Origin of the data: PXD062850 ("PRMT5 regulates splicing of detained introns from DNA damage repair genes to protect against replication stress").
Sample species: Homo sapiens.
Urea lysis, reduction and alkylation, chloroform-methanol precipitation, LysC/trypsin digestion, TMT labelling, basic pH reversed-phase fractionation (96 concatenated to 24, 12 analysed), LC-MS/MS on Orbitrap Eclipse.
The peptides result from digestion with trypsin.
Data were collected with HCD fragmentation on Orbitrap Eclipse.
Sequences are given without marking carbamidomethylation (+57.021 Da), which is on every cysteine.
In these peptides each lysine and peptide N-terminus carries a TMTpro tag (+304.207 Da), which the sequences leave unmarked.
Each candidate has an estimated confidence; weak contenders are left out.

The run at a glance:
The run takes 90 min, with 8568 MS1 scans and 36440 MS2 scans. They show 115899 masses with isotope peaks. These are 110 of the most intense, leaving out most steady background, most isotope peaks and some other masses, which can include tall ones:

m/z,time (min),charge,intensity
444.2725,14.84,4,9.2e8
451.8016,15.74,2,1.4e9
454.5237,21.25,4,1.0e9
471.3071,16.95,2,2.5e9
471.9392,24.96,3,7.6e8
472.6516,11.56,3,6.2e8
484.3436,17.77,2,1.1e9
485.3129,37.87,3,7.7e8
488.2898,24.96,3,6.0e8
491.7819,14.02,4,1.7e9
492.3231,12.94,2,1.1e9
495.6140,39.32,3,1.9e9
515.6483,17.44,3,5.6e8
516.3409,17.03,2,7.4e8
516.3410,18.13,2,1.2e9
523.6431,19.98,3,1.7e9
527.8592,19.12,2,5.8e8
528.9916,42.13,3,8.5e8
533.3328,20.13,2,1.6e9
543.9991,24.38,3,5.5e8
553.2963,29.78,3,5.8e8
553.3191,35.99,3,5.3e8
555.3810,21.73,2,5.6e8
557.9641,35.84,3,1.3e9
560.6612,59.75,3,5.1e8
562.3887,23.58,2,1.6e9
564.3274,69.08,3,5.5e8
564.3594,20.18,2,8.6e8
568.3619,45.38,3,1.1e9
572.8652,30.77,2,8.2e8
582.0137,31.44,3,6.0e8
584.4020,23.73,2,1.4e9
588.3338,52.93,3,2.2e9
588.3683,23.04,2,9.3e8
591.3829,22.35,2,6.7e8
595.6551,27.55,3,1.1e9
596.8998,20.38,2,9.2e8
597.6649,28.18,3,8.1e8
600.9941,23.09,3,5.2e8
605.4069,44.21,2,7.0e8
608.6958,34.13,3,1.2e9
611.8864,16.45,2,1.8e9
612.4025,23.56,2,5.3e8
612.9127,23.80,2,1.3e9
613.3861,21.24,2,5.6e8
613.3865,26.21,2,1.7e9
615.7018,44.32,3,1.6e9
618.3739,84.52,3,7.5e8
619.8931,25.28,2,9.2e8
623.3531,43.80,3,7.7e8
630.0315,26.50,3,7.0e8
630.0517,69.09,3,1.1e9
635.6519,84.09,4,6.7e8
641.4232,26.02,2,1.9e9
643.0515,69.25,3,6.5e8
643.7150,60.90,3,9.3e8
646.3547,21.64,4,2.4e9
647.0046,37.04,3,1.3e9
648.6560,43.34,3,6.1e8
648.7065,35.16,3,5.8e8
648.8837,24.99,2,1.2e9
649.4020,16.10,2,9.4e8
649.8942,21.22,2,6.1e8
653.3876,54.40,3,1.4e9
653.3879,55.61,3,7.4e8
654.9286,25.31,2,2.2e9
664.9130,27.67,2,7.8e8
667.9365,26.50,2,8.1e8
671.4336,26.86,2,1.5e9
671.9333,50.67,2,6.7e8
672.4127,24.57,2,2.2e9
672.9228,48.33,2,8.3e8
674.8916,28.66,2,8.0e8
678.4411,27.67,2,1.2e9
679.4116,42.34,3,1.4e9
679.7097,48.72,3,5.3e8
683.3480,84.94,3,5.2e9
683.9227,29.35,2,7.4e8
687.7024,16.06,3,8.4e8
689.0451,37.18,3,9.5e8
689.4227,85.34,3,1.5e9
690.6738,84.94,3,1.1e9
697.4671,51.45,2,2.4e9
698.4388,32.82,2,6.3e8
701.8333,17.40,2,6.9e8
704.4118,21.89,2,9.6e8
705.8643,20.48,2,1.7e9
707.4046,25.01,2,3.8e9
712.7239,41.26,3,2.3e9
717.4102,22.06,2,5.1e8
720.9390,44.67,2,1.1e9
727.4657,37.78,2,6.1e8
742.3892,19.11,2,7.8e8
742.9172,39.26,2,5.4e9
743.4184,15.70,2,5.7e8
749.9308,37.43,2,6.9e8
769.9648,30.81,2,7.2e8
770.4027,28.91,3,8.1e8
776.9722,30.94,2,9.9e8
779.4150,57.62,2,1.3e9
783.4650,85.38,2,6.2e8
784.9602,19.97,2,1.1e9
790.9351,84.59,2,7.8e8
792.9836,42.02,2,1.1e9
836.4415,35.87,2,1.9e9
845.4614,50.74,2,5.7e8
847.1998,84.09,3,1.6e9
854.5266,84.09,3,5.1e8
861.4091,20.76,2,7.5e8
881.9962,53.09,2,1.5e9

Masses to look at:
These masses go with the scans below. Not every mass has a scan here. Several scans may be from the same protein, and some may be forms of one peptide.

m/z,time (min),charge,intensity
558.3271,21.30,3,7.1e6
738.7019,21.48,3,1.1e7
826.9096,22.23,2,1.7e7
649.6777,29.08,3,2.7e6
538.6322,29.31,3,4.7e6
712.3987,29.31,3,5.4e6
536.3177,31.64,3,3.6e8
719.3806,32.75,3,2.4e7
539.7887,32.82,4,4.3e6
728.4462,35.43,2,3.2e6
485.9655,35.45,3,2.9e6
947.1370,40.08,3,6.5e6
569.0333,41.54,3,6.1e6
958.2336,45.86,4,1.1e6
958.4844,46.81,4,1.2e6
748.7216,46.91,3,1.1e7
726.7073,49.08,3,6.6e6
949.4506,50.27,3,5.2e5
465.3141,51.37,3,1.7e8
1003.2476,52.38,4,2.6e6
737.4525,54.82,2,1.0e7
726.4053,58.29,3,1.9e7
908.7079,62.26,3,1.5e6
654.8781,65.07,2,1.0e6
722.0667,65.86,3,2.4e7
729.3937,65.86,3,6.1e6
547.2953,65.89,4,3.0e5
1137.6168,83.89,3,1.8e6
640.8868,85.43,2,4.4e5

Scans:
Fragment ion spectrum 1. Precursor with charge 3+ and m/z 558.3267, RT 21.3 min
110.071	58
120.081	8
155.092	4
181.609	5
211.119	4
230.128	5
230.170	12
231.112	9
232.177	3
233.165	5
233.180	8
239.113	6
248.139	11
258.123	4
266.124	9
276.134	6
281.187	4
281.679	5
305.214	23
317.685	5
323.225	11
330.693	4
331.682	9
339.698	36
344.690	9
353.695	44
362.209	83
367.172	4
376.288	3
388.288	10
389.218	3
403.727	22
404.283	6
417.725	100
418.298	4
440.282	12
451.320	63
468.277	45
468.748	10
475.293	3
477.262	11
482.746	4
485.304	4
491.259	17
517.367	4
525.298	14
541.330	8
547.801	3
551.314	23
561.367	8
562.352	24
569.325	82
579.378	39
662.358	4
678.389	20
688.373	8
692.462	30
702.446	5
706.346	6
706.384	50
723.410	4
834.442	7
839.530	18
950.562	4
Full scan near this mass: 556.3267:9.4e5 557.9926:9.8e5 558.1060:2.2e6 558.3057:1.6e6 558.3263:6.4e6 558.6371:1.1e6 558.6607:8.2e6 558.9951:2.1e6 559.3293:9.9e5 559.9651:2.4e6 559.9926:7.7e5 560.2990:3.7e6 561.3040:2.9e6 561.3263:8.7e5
Fragment assignments:
y1 451.320
y2 579.378
y3 692.462
y4 839.530
b1 468.277
b2 569.325
b3 706.384
b3++ 353.695
b4 834.442
b4++ 417.725
b5++ 491.259
b6++ 547.801
y2-H2O 561.367
y2-NH3 562.352
y2-NH3++ 281.679
y5-NH3 950.562
b2-H2O 551.314
b3-H2O 688.373
b3-H2O++ 344.690
b5-NH3++ 482.746
a1 440.282
a2 541.330
a3 678.389
internal TH-CO 211.119
internal TH 239.113
internal QF-CO 248.139
internal HQ 266.124
internal QF 276.134
internal THQ 367.172
internal QFL 389.218
imm H 110.071
imm F 120.081
cleaved tag 305.214
Sequence: YTHQFLQK
Estimated probability: 0.99

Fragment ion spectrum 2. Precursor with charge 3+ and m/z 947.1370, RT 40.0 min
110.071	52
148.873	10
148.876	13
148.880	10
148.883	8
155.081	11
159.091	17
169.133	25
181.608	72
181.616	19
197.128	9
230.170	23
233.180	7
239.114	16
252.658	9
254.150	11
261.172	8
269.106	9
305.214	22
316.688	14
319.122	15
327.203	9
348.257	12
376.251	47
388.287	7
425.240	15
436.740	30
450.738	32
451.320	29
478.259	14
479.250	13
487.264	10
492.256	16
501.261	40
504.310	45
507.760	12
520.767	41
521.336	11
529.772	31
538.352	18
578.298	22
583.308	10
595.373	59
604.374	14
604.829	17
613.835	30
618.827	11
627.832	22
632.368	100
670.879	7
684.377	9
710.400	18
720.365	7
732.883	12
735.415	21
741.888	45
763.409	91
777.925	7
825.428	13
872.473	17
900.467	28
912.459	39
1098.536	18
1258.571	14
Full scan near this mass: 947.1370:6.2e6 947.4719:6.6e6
Fragment assignments:
y1 451.320
y2 538.352
y3 595.373
y4 710.400
y5 825.428
y6 912.459
y7 1098.536
y8 1258.571
b1 376.251
b2 504.310
b3 632.368
b4 763.409
b5 900.467
b5++ 450.738
b6++ 501.261
b7++ 529.772
b8++ 578.298
b9++ 627.832
b10++ 684.377
b11++ 741.888
b6-H2O++ 492.256
b7-H2O++ 520.767
b9-H2O++ 618.827
b11-H2O++ 732.883
a1 348.257
a3 604.374
a4 735.415
a5 872.473
internal GP 155.081
internal PV-CO 169.133
internal PV 197.128
internal HT 239.114
internal GPV 254.150
internal MH 269.106
internal PVLD 425.240
imm H 110.071
imm W 159.091
cleaved tag 305.214
Sequence: AQQMHTGPVLDVCWSDDGSK
Estimated probability: 0.99

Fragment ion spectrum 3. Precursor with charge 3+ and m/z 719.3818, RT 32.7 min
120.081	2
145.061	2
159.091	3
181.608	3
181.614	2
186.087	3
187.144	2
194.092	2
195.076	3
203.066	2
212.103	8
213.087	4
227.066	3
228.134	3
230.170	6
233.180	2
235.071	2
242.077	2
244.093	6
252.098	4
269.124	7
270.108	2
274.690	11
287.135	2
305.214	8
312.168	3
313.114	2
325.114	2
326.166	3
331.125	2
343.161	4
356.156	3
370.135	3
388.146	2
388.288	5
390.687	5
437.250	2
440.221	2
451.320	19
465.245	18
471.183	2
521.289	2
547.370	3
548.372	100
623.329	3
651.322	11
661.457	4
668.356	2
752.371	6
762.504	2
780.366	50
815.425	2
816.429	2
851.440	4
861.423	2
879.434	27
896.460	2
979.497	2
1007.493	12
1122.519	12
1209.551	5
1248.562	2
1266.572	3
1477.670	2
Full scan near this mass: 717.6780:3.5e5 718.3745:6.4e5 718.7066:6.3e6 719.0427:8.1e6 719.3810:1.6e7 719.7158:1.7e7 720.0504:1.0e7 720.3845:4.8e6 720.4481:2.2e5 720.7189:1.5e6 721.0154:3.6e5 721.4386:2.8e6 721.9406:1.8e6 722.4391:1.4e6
Fragment assignments:
y1 451.320
y2 548.372
y2++ 274.690
y3 661.457
y4 762.504
b1 465.245
b2 651.322
b3 780.366
b4 879.434
b5 1007.493
b6 1122.519
b7 1209.551
b8 1266.572
b4-H2O 861.423
b8-H2O 1248.562
b10-H2O 1477.670
a1 437.250
a2 623.329
a3 752.371
a4 851.440
a5 979.497
internal SG 145.061
internal GQ 186.087
internal DS 203.066
internal VQ 228.134
internal QD 244.093
internal GQT-H2O 269.124
internal GQT 287.135
internal QDS-H2O 313.114
internal QDS 331.125
internal VQD 343.161
internal QDSG 388.146
imm W 159.091
cleaved tag 305.214
Sequence: CWEVQDSGQTIPK
Estimated probability: 0.99

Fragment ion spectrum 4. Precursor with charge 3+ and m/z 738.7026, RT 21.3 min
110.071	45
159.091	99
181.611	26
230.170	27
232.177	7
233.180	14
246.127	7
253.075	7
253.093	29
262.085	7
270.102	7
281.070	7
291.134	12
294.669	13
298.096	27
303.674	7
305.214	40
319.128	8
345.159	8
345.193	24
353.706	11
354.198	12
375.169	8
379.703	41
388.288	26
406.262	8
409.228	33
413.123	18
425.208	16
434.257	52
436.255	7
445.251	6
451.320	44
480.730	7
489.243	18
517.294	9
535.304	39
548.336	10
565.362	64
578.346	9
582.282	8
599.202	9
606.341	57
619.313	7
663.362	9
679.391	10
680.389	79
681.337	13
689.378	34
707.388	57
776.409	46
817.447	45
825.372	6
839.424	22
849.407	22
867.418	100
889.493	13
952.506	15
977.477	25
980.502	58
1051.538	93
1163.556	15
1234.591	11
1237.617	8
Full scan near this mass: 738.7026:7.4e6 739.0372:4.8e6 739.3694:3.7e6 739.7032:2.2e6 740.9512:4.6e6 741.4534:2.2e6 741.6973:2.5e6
Fragment assignments:
y1 451.320
y2 565.362
y3 680.389
y4 817.447
y4++ 409.228
y5 977.477
y5++ 489.243
y6 1163.556
y6++ 582.282
y7 1234.591
b1 434.257
b2 535.304
b3 606.341
b4 707.388
b5 867.418
b6 980.502
b7 1051.538
b8 1237.617
b11++ 825.372
y2-NH3 548.336
y3-NH3 663.362
y5-NH3++ 480.730
b2-H2O 517.294
b4-H2O 689.378
b5-H2O 849.407
a1 406.262
a3 578.346
a4 679.391
a5 839.424
a6 952.506
internal HD 253.093
internal TC 262.085
internal CH-CO 270.102
internal CH 298.096
internal CLA 345.159
internal TCL 375.169
internal CHD 413.123
internal WCHD 599.202
imm H 110.071
imm W 159.091
cleaved tag 305.214
Sequence: ETATCLAWCHDNK
Estimated probability: 0.99

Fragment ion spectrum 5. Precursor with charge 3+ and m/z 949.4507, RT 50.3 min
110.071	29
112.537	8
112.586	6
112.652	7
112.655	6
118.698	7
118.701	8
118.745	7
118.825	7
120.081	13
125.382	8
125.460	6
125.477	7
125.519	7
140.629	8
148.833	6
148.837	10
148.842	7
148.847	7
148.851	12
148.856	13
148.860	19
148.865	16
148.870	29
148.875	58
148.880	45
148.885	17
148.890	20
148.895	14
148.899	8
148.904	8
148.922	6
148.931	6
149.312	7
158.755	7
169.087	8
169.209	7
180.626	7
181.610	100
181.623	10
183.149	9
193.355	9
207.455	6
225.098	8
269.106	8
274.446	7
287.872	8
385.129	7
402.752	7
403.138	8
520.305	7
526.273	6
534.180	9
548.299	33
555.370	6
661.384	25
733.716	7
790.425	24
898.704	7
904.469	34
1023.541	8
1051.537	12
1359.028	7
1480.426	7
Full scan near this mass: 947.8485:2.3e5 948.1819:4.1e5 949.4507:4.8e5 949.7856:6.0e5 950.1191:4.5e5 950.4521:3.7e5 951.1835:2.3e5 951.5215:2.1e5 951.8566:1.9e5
Fragment assignments:
y3 403.138
y4 534.180
b2 548.299
b3 661.384
b4 790.425
b5 904.469
b6 1051.537
y3-H2O 385.129
a2 520.305
a6 1023.541
imm H 110.071
imm F 120.081
Sequence: NELENFPLNTIQHCQAVMHSC
Estimated probability: 0.90

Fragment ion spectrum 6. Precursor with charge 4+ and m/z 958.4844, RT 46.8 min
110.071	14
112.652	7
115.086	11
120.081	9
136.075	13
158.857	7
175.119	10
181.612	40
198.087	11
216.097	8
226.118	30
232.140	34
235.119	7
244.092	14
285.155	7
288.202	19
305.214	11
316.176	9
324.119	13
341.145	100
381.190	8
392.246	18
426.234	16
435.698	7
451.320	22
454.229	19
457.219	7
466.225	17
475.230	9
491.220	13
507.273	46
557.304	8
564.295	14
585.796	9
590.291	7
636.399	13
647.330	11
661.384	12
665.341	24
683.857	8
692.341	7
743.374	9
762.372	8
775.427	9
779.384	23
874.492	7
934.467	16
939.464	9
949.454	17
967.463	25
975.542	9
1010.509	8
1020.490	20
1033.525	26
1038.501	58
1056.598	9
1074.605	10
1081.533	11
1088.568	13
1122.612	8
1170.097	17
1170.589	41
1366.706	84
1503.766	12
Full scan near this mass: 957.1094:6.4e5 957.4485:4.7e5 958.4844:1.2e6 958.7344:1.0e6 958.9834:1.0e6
Fragment assignments:
y1 175.119
y2 232.140
y5 491.220
y6 590.291
y8 762.372
y11 1033.525
y12 1170.589
y12++ 585.796
y14 1366.706
y14++ 683.857
y15 1503.766
y22++ 1088.568
y23++ 1170.097
b1 392.246
b2 507.273
b3 564.295
b4 665.341
b5 779.384
b7 967.463
b8 1038.501
y15-H2O++ 743.374
b4-H2O 647.330
b7-H2O 949.454
b8-H2O 1020.490
a7 939.464
a8 1010.509
internal TN-H2O 198.087
internal TN 216.097
internal PQ 226.118
internal HP 235.119
internal QD 244.092
internal AVN 285.155
internal PQD 341.145
internal PQDI 454.229
imm H 110.071
imm F 120.081
imm Y 136.075
cleaved tag 305.214
Sequence: SN(deam)GTNTSAPQDIYAVNGIAFHPVHGTLATVGSDGR with an M+1 precursor
Estimated probability: 0.90

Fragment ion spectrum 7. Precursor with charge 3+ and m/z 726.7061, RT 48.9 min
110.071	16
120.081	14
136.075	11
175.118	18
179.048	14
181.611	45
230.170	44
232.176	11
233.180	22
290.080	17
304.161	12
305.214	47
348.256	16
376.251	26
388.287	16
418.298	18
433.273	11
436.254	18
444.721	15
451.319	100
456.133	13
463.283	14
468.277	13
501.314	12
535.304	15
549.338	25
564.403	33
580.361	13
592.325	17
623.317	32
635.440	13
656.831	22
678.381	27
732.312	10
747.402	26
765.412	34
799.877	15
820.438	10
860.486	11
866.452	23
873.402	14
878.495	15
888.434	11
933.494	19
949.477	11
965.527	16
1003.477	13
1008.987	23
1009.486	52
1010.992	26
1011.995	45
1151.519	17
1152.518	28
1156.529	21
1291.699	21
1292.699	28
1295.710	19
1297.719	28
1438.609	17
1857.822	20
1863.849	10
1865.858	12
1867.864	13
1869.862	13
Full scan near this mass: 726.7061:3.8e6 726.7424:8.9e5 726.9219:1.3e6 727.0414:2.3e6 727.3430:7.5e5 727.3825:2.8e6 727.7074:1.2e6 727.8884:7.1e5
Fragment assignments:
y1 451.319
y2 564.403
y3 635.440
b1 436.254
b2 549.338
b3 678.381
b4 765.412
b5 878.495
b6 965.527
b4-H2O 747.402
b5-H2O 860.486
cleaved tag 305.214
Sequence: MLESLSCECEAIK
Estimated probability: 0.99

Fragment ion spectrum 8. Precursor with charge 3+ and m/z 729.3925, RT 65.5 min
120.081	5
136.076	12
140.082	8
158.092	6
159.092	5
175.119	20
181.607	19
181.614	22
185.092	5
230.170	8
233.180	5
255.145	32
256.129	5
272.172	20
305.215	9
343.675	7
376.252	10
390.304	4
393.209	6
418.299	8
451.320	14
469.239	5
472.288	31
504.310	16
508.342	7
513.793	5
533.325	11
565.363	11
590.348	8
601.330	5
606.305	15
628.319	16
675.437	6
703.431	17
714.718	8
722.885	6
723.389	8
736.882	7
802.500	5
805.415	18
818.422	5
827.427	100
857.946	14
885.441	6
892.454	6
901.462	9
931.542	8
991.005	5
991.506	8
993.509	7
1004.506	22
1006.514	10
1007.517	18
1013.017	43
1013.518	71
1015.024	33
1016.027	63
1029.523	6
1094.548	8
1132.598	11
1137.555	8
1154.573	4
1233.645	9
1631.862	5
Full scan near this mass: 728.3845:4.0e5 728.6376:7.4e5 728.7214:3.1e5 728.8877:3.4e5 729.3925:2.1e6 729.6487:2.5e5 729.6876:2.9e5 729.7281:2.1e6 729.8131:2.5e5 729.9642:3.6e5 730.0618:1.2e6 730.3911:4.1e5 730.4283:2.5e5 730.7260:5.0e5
Fragment assignments:
y1 175.119
y2 272.172
y4 472.288
y5 601.330
y10 1132.598
y11 1233.645
y15++ 827.427
b1 418.299
b2 533.325
b3 590.348
b4 703.431
b5 802.500
y1-NH3 158.092
y2-NH3 255.145
y15-H2O++ 818.422
a1 390.304
a4 675.437
prec-H2O+++ 723.389
internal PTG 256.129
imm Y 136.076
cleaved tag 305.215
Sequence: LDGLVETPTGYIESLPR, carrying a sodium ion in place of a proton (+21.982 Da) at an undetermined site
Estimated probability: 0.90

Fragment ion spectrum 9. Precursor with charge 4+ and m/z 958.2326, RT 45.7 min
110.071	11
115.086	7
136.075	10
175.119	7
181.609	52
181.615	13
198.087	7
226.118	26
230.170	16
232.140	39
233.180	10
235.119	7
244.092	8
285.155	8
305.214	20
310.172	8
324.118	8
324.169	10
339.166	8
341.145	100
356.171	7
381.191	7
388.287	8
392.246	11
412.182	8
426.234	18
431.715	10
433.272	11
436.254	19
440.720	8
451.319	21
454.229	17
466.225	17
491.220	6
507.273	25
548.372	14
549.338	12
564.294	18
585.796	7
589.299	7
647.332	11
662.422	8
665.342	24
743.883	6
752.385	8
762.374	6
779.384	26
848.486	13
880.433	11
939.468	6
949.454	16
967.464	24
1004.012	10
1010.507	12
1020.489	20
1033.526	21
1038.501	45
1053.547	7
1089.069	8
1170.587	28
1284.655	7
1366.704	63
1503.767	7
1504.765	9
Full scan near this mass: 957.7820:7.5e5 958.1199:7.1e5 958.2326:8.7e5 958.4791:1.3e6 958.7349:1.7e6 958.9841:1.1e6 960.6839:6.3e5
Fragment assignments:
y1 175.119
y2 232.140
y5 491.220
y8 762.374
y11 1033.526
y12 1170.587
y12++ 585.796
y14 1366.704
y15 1503.767
y15++ 752.385
b1 392.246
b2 507.273
b3 564.294
b4 665.342
b5 779.384
b6 880.433
b7 967.464
b8 1038.501
b4-H2O 647.332
b7-H2O 949.454
b8-H2O 1020.489
a7 939.468
a8 1010.507
internal PQ 226.118
internal HP 235.119
internal QD 244.092
internal AVN 285.155
internal PQD 341.145
internal AFH 356.171
internal APQD 412.182
internal PQDI 454.229
imm H 110.071
imm Y 136.075
cleaved tag 305.214
y15 iso1 1504.765
Sequence: SN(deam)GTNTSAPQDIYAVNGIAFHPVHGTLATVGSDGR
Estimated probability: 0.90

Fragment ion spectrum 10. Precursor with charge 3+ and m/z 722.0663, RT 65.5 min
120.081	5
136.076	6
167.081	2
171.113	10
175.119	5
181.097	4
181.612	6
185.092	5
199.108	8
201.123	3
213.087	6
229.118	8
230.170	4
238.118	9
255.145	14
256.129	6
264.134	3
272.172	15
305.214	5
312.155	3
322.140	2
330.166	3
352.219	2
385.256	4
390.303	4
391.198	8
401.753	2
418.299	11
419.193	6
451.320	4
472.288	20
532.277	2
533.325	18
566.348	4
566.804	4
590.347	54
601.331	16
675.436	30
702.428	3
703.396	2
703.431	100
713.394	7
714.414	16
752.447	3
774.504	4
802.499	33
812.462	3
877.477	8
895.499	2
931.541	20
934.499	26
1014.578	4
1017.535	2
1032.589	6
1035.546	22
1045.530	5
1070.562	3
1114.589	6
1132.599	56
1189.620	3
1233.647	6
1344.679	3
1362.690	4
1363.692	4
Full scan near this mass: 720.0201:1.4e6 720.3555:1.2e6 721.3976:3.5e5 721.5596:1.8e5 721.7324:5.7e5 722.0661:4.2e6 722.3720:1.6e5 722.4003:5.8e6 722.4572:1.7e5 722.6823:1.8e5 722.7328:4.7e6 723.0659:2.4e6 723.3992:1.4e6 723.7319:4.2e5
Relative to scan 8, this peptide measures about 21.98 Da lighter. Shared peaks include scan 8's b4, b5, y1, y2, y4, y5, y10 and y11.
Fragment assignments:
y1 175.119
y2 272.172
y3 385.256
y4 472.288
y5 601.331
y6 714.414
y7 877.477
y8 934.499
y9 1035.546
y10 1132.599
y10++ 566.804
y11 1233.647
y12 1362.690
b1 418.299
b2 533.325
b3 590.347
b4 703.431
b5 802.499
b6 931.541
b7 1032.589
y2-NH3 255.145
y9-H2O 1017.535
y10-H2O 1114.589
y12-H2O 1344.679
b7-H2O 1014.578
a1 390.303
a4 675.436
a5 774.504
internal GL 171.113
internal TP-H2O 181.097
internal TP 199.108
internal SL 201.123
internal VE 229.118
internal PTG-H2O 238.118
internal PTG 256.129
internal VET-H2O 312.155
internal TGY 322.140
internal VET 330.166
internal PTGY 419.193
internal PTGYI 532.277
imm Y 136.076
cleaved tag 305.214
y12 iso1 1363.692
Sequence: LDGLVETPTGYIESLPR
Estimated probability: 0.99

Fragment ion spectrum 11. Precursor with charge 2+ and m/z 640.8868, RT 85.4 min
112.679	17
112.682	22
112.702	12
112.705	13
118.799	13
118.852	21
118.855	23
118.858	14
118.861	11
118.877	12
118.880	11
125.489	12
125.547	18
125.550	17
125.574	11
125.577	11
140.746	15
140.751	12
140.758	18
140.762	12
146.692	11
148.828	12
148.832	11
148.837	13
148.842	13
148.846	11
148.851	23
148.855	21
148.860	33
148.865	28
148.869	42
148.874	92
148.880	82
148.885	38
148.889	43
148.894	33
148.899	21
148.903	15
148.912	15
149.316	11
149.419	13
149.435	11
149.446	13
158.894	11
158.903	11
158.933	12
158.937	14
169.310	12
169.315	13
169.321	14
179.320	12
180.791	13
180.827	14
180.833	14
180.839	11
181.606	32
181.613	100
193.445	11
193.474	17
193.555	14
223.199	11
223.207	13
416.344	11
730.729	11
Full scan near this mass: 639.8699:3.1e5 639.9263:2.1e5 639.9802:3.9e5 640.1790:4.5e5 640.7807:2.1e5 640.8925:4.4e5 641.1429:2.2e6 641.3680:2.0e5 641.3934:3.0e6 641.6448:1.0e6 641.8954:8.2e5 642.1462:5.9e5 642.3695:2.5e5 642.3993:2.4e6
Fragment assignments: no ion series assigned
Sequence: unidentified

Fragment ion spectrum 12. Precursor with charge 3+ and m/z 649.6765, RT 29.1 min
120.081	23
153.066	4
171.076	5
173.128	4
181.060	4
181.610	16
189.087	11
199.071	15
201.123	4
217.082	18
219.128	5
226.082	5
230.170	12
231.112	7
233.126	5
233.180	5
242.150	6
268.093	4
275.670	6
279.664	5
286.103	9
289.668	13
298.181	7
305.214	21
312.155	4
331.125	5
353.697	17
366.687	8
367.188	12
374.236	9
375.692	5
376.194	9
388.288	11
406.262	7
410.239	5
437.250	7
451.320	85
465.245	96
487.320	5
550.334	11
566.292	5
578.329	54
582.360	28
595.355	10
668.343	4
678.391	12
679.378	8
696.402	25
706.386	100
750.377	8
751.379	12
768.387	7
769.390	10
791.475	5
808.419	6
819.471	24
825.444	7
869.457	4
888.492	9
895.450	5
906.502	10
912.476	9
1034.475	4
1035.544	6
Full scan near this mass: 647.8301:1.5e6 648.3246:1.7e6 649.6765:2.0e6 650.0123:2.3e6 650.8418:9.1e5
Fragment assignments:
y1 451.320
y2 582.360
y3 696.402
y4 825.444
y5 912.476
b1 465.245
b2 578.329
b3 706.386
b4 819.471
b5 906.502
b6 1035.544
y3-NH3 679.378
y4-NH3 808.419
y5-NH3 895.450
b5-H2O 888.492
a1 437.250
a2 550.334
a3 678.391
a4 791.475
internal LS-CO 173.128
internal SE-CO 189.087
internal SE-H2O 199.071
internal LS 201.123
internal SE 217.082
internal LQ 242.150
internal SEN 331.125
cleaved tag 305.214
Sequence: CLQLSESENMK
Estimated probability: 0.99

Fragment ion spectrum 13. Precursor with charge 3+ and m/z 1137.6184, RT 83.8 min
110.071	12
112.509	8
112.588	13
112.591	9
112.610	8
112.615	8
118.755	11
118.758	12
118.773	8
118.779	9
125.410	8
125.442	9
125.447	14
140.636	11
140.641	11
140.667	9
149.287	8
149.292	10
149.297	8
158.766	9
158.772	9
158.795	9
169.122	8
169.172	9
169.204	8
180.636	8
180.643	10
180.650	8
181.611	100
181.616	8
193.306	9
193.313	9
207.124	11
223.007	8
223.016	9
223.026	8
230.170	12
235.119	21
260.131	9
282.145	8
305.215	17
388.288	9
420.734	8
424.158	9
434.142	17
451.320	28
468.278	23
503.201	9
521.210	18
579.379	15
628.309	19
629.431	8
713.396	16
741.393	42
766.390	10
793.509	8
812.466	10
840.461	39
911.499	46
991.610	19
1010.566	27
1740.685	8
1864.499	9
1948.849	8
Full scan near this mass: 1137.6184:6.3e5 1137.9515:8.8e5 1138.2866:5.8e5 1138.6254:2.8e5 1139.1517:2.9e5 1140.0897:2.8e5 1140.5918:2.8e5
Fragment assignments:
y1 451.320
y2 579.379
y4 793.509
y6 991.610
b1 468.278
b2 628.309
b3 741.393
b4 840.461
b5 911.499
b6 1010.566
a3 713.396
a4 812.466
internal HGND 424.158
internal PHGND 521.210
imm H 110.071
cleaved tag 305.215
Sequence: YCLVAVPHGNDIASLFELDPTTLQK with an M+1 precursor
Estimated probability: 0.85

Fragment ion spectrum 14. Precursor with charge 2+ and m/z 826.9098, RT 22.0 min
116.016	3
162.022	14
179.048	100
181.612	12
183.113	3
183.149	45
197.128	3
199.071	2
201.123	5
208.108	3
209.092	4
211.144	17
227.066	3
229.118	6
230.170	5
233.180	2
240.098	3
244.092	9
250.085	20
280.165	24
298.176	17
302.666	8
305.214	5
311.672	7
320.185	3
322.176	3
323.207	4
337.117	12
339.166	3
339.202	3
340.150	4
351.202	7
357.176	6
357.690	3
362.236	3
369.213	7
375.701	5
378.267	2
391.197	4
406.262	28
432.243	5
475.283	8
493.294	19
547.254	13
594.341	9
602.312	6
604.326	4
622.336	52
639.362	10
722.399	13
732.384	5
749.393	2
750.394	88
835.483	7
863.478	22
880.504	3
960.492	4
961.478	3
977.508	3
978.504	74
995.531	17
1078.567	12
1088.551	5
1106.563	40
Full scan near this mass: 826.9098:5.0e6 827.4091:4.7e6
Fragment assignments:
y1 179.048
y2 250.085
y3 337.117
y5 547.254
b1 406.262
b2 493.294
b3 622.336
b4 750.394
b5 863.478
b6 978.504
b7 1106.563
b2-H2O 475.283
b3-H2O 604.326
b4-H2O 732.384
b6-H2O 960.492
b6-NH3 961.478
b7-H2O 1088.551
a1 378.267
a3 594.341
a4 722.399
a5 835.483
a7 1078.567
internal IS-H2O 183.113
internal PI-CO 183.149
internal IS 201.123
internal PI 211.144
internal LD 229.118
internal DQ 244.092
internal PIS-H2O 280.165
internal PIS 298.176
internal QPI 339.202
internal QLD 357.176
internal PISA 369.213
cleaved tag 305.214
Sequence: TSEQLDQPISAC
Estimated probability: 0.99

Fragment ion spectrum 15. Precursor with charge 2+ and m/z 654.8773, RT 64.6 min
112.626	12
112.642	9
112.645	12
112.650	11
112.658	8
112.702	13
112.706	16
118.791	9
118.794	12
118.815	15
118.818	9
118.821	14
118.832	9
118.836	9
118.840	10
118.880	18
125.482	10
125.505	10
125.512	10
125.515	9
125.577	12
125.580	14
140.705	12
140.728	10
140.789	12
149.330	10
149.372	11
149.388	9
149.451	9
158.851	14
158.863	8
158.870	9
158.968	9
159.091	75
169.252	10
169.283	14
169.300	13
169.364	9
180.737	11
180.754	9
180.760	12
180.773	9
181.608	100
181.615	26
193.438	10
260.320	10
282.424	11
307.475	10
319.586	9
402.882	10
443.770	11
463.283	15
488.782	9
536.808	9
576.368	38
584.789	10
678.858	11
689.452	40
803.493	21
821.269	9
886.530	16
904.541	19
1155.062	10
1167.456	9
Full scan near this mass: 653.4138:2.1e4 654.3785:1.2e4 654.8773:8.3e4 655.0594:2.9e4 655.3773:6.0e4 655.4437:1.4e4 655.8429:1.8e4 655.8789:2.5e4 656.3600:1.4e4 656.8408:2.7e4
Fragment assignments:
b2 463.283
b3 576.368
b4 689.452
b5 803.493
b6 904.541
b6-H2O 886.530
imm W 159.091
Sequence: ASILNTWIS
Estimated probability: 0.98

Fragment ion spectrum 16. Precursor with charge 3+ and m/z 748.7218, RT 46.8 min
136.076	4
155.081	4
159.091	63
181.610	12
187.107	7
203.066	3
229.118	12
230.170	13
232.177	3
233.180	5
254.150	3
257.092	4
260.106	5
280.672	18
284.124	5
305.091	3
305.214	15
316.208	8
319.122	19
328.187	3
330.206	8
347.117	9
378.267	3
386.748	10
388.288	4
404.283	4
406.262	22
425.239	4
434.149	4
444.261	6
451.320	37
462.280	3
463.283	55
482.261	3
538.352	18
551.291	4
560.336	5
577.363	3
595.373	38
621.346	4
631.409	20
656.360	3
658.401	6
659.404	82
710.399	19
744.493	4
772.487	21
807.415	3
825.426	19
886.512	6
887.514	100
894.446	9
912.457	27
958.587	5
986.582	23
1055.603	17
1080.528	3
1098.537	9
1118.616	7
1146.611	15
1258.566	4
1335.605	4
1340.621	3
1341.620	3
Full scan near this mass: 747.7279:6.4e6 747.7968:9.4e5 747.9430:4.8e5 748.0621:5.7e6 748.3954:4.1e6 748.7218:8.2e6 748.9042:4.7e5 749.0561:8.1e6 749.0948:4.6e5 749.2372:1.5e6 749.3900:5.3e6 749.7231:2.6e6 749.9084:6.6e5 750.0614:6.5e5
Relative to scan 2, the neutral mass is about 595.25 Da lighter. Recurring here: scan 2's y1, y2, y3, y4, y5, y6, y7 and y8.
Fragment assignments:
y1 451.320
y2 538.352
y3 595.373
y4 710.399
y5 825.426
y6 912.457
y7 1098.537
y8 1258.566
b1 406.262
b2 463.283
b3 560.336
b4 659.404
b5 772.487
b6 887.514
b7 986.582
b8 1146.611
y3-H2O 577.363
y5-H2O 807.415
y6-H2O 894.446
y7-H2O 1080.528
y9-NH3 1340.621
a1 378.267
a4 631.409
a5 744.493
a7 958.587
a8 1118.616
internal GP 155.081
internal SD 203.066
internal LD 229.118
internal GPV 254.150
internal VC 260.106
internal CW-CO 319.122
internal VLD 328.187
internal CW 347.117
internal PVLD 425.239
internal CWS 434.149
imm W 159.091
cleaved tag 305.214
y9-NH3 iso1 1341.620
Sequence: TGPVLDVCWSDDGSK
Estimated probability: 0.99

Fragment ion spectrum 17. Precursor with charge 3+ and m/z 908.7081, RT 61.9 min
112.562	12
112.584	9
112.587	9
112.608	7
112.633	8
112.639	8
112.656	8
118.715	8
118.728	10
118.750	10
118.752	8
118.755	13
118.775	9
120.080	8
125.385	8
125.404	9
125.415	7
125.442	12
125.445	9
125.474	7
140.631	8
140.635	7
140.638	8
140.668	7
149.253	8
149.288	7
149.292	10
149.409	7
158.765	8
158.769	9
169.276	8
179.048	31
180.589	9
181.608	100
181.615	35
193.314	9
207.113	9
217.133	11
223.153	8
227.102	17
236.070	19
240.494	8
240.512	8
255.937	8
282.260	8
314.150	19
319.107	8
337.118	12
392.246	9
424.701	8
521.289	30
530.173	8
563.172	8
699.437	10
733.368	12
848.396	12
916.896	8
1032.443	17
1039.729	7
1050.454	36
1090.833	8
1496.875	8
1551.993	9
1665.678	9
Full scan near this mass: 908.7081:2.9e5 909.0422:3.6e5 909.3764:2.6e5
Fragment assignments:
y1 179.048
y2 236.070
y3 337.118
b1 392.246
b2 521.289
b4 733.368
b5 848.396
b7 1050.454
y3-H2O 319.107
b7-H2O 1032.443
internal PDDSD 530.173
imm F 120.080
Sequence: SEPDDSDPFSFDGPEIMGCTGC
Estimated probability: 0.90

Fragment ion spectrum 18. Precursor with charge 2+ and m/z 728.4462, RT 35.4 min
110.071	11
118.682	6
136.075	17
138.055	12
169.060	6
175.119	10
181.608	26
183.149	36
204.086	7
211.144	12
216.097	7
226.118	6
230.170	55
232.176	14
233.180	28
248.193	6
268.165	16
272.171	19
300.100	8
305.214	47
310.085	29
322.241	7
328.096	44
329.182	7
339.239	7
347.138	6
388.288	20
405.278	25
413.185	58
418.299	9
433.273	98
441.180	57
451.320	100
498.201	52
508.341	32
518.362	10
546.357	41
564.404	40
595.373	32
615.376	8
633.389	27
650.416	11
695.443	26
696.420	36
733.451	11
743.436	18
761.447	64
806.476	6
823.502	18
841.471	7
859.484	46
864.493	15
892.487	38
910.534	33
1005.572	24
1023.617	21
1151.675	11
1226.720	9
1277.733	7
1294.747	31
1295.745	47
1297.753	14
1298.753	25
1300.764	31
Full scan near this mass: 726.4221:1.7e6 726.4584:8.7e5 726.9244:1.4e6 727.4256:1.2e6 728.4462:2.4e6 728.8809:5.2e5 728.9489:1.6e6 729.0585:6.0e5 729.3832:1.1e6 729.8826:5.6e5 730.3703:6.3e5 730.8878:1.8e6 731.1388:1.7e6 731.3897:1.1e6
Fragment assignments:
y1 451.320
y2 564.404
y3 695.443
y4 823.502
y5 910.534
y6 1023.617
b1 433.273
b2 546.357
b3 633.389
b4 761.447
b5 892.487
b6 1005.572
y4-NH3 806.476
b3-H2O 615.376
b4-H2O 743.436
a1 405.278
a2 518.362
a4 733.451
a5 864.493
internal LSQ 329.182
internal SQM 347.138
cleaved tag 305.214
Sequence: QLSQMLK
Estimated probability: 0.99

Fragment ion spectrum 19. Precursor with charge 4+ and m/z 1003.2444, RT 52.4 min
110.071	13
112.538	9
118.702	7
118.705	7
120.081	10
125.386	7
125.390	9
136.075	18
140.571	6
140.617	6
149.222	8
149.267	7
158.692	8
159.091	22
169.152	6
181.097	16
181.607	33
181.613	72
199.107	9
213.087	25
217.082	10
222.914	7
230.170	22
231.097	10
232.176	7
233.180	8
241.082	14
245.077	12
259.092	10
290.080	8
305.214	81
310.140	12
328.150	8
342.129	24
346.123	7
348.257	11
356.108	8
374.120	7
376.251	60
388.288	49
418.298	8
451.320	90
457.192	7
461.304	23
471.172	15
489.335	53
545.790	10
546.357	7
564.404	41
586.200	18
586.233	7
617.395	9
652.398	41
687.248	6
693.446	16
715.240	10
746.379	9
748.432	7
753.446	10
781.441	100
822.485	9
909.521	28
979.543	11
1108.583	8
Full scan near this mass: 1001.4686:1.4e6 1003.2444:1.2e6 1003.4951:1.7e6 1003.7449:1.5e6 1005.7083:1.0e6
Fragment assignments:
y1 451.320
y2 564.404
y3 693.446
y4 822.485
y5 909.521
b1 376.251
b2 489.335
b3 652.398
b4 781.441
b6 979.543
b7 1108.583
a1 348.257
a4 753.446
internal PT-H2O 181.097
internal PT 199.107
internal PD 213.087
internal SE 217.082
internal TE 231.097
internal EE-H2O 241.082
internal DE 245.077
internal EE 259.092
internal EC 290.080
internal EPT-H2O 310.140
internal EPT 328.150
internal PDE 342.129
internal SEE 346.123
internal DEE-H2O 356.108
internal DEE 374.120
internal EPTE 457.192
internal PDEE 471.172
internal PDEED 586.200
internal PTEEE 586.233
internal PDEEDE 715.240
internal EWK 748.432
imm Y 136.075
imm W 159.091
cleaved tag 305.214
Sequence: AIYEPTEEECEWKPDEEDEISEELK
Estimated probability: 0.90

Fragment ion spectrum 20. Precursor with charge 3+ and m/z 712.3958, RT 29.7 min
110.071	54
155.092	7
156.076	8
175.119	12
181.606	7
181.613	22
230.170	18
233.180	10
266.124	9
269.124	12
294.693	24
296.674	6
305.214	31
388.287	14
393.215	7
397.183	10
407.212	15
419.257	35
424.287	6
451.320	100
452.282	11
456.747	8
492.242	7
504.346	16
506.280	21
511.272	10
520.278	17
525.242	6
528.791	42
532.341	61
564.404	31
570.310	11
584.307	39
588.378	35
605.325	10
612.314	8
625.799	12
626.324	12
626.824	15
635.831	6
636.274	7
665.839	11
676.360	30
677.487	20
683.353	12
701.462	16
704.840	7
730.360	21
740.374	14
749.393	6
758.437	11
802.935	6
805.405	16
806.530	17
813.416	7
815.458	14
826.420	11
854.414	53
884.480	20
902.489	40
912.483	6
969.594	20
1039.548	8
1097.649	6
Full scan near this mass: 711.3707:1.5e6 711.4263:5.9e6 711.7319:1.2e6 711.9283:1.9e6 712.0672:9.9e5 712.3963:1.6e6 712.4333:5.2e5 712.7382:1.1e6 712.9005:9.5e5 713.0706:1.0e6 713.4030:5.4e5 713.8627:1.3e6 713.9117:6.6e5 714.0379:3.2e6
Fragment assignments:
y1 451.320
y2 588.378
y2++ 294.693
y3 701.462
b1 452.282
b2 612.314
b3 683.353
b4 740.374
b5 854.414
a1 424.287
a5 826.420
internal GNP 269.124
internal PGNQ 397.183
imm H 110.071
cleaved tag 305.214
Sequence: FCAGNPGNQALLHK
Estimated probability: 0.99

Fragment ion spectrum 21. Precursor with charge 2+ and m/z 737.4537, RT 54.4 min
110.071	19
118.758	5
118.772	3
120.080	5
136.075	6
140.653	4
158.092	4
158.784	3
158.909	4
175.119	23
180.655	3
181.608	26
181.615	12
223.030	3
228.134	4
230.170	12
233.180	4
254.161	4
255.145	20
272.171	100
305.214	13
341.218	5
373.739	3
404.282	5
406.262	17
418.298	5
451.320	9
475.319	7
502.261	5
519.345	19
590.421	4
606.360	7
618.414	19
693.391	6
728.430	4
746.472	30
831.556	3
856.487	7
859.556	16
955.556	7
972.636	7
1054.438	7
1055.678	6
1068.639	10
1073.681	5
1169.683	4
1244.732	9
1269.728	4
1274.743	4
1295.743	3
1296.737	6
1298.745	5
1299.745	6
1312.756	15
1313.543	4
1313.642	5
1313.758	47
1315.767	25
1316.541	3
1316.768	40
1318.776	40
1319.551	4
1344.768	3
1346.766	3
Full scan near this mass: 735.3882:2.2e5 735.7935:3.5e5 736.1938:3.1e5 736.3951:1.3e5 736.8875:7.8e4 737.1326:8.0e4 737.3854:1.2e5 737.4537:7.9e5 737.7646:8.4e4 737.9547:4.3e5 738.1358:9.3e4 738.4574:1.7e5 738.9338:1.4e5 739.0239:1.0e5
Fragment assignments:
y1 175.119
y2 272.171
y4 502.261
y6 728.430
y7 856.487
y8 955.556
y9 1068.639
b1 406.262
b2 519.345
b3 618.414
b4 746.472
b5 859.556
b6 972.636
b7 1073.681
y1-NH3 158.092
y2-H2O 254.161
y2-NH3 255.145
b7-H2O 1055.678
a3 590.421
a5 831.556
internal VQ 228.134
internal LVQ 341.218
cleaved tag 305.214
Sequence: TLVQILTEPR
Estimated probability: 0.99

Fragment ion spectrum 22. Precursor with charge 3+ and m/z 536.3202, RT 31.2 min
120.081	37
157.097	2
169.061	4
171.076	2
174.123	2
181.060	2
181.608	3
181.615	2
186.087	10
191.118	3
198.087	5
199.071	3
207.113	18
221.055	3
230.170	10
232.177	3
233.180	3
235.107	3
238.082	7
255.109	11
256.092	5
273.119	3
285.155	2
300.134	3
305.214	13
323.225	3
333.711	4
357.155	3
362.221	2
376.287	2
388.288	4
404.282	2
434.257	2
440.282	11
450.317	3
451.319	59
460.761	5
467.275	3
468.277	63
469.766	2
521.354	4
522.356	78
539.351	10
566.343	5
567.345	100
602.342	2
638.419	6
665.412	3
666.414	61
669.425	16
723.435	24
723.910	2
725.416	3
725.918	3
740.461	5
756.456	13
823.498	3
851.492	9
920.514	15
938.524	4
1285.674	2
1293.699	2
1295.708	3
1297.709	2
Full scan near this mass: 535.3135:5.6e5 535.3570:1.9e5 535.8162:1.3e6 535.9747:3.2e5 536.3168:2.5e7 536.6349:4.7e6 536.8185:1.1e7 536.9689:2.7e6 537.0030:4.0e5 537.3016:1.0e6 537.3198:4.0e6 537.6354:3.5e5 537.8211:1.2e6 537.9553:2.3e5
Fragment assignments:
y1 451.319
y2 522.356
y3 669.425
y4 756.456
b1 468.277
b2 567.345
b3 666.414
b4 723.435
b5 851.492
b6 938.524
b6-H2O 920.514
a1 440.282
a2 539.351
a3 638.419
a5 823.498
internal VG 157.097
internal GQ 186.087
internal SF-CO 207.113
internal SF 235.107
internal GQS-H2O 255.109
internal GQS 273.119
internal VGQ 285.155
imm F 120.081
cleaved tag 305.214
Sequence: YVVGQSFAK
Estimated probability: 0.99

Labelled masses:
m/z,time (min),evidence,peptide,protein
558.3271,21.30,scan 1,YTHQFLQK,ITPR3
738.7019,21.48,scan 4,ETATCLAWCHDNK,MAEA
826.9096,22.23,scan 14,TSEQLDQPISAC,RAE1
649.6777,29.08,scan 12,CLQLSESENMK,SPDL1
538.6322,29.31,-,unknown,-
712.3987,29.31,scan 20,FCAGNPGNQALLHK,ITPR3
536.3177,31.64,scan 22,YVVGQSFAK,CLPX
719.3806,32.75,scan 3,CWEVQDSGQTIPK,RAE1
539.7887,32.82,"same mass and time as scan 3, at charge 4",CWEVQDSGQTIPK,RAE1
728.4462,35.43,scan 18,QLSQMLK,ITPR3
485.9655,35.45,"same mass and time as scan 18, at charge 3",QLSQMLK,ITPR3
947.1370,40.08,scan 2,AQQMHTGPVLDVCWSDDGSK,RAE1
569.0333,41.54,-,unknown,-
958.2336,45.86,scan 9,SN(deam)GTNTSAPQDIYAVNGIAFHPVHGTLATVGSDGR,RAE1
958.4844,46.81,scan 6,SN(deam)GTNTSAPQDIYAVNGIAFHPVHGTLATVGSDGR with an M+1 precursor,RAE1
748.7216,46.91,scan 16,TGPVLDVCWSDDGSK,RAE1
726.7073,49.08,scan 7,MLESLSCECEAIK,SPDL1
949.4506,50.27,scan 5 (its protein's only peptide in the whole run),NELENFPLNTIQHCQAVMHSC,EPS8 (rests on one peptide)
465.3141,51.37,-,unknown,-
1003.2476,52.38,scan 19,AIYEPTEEECEWKPDEEDEISEELK,NAP1L1
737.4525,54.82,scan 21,TLVQILTEPR,CLPX
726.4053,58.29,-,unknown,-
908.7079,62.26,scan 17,SEPDDSDPFSFDGPEIMGCTGC,NAP1L1
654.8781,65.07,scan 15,ASILNTWIS,PAICS
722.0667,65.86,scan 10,LDGLVETPTGYIESLPR,NAP1L1
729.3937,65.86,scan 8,LDGLVETPTGYIESLPR with a sodium ion in place of a proton (+21.982 Da); the site is not settled,NAP1L1
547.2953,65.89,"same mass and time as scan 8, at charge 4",LDGLVETPTGYIESLPR with a sodium ion in place of a proton (+21.982 Da); the site is not settled,NAP1L1
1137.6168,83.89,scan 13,YCLVAVPHGNDIASLFELDPTTLQK with an M+1 precursor,ITPR3
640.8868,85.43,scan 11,unknown,-

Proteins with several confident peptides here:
- Scans 1, 13, 18 and 20: 4 peptides of Inositol 1,4,5-trisphosphate-gated calcium channel ITPR3 (ITPR3, Q14573). These scans cover residues 352-376, 1227-1248 and 2095-2101 of its 2671 residues.
- Scans 2, 3, 6, 9, 14 and 16: 5 peptides of mRNA export factor RAE1 (RAE1, P78406). These scans cover residues 68-100, 262-296 and 310-321 of its 368 residues.
- Scans 7 and 12: 2 peptides of Protein Spindly (SPDL1, Q96EA4). These scans cover residues 72-84 and 416-426 of its 605 residues.
- Scans 8, 10, 17 and 19: 3 peptides of Nucleosome assembly protein 1-like 1 (NAP1L1, P55209). These scans cover residues 56-72, 123-147 and 237-258 of its 391 residues.
- Scans 21 and 22: 2 peptides of ATP-dependent clpX-like chaperone, mitochondrial (CLPX, O76031). These scans cover residues 179-187 and 513-522 of its 633 residues.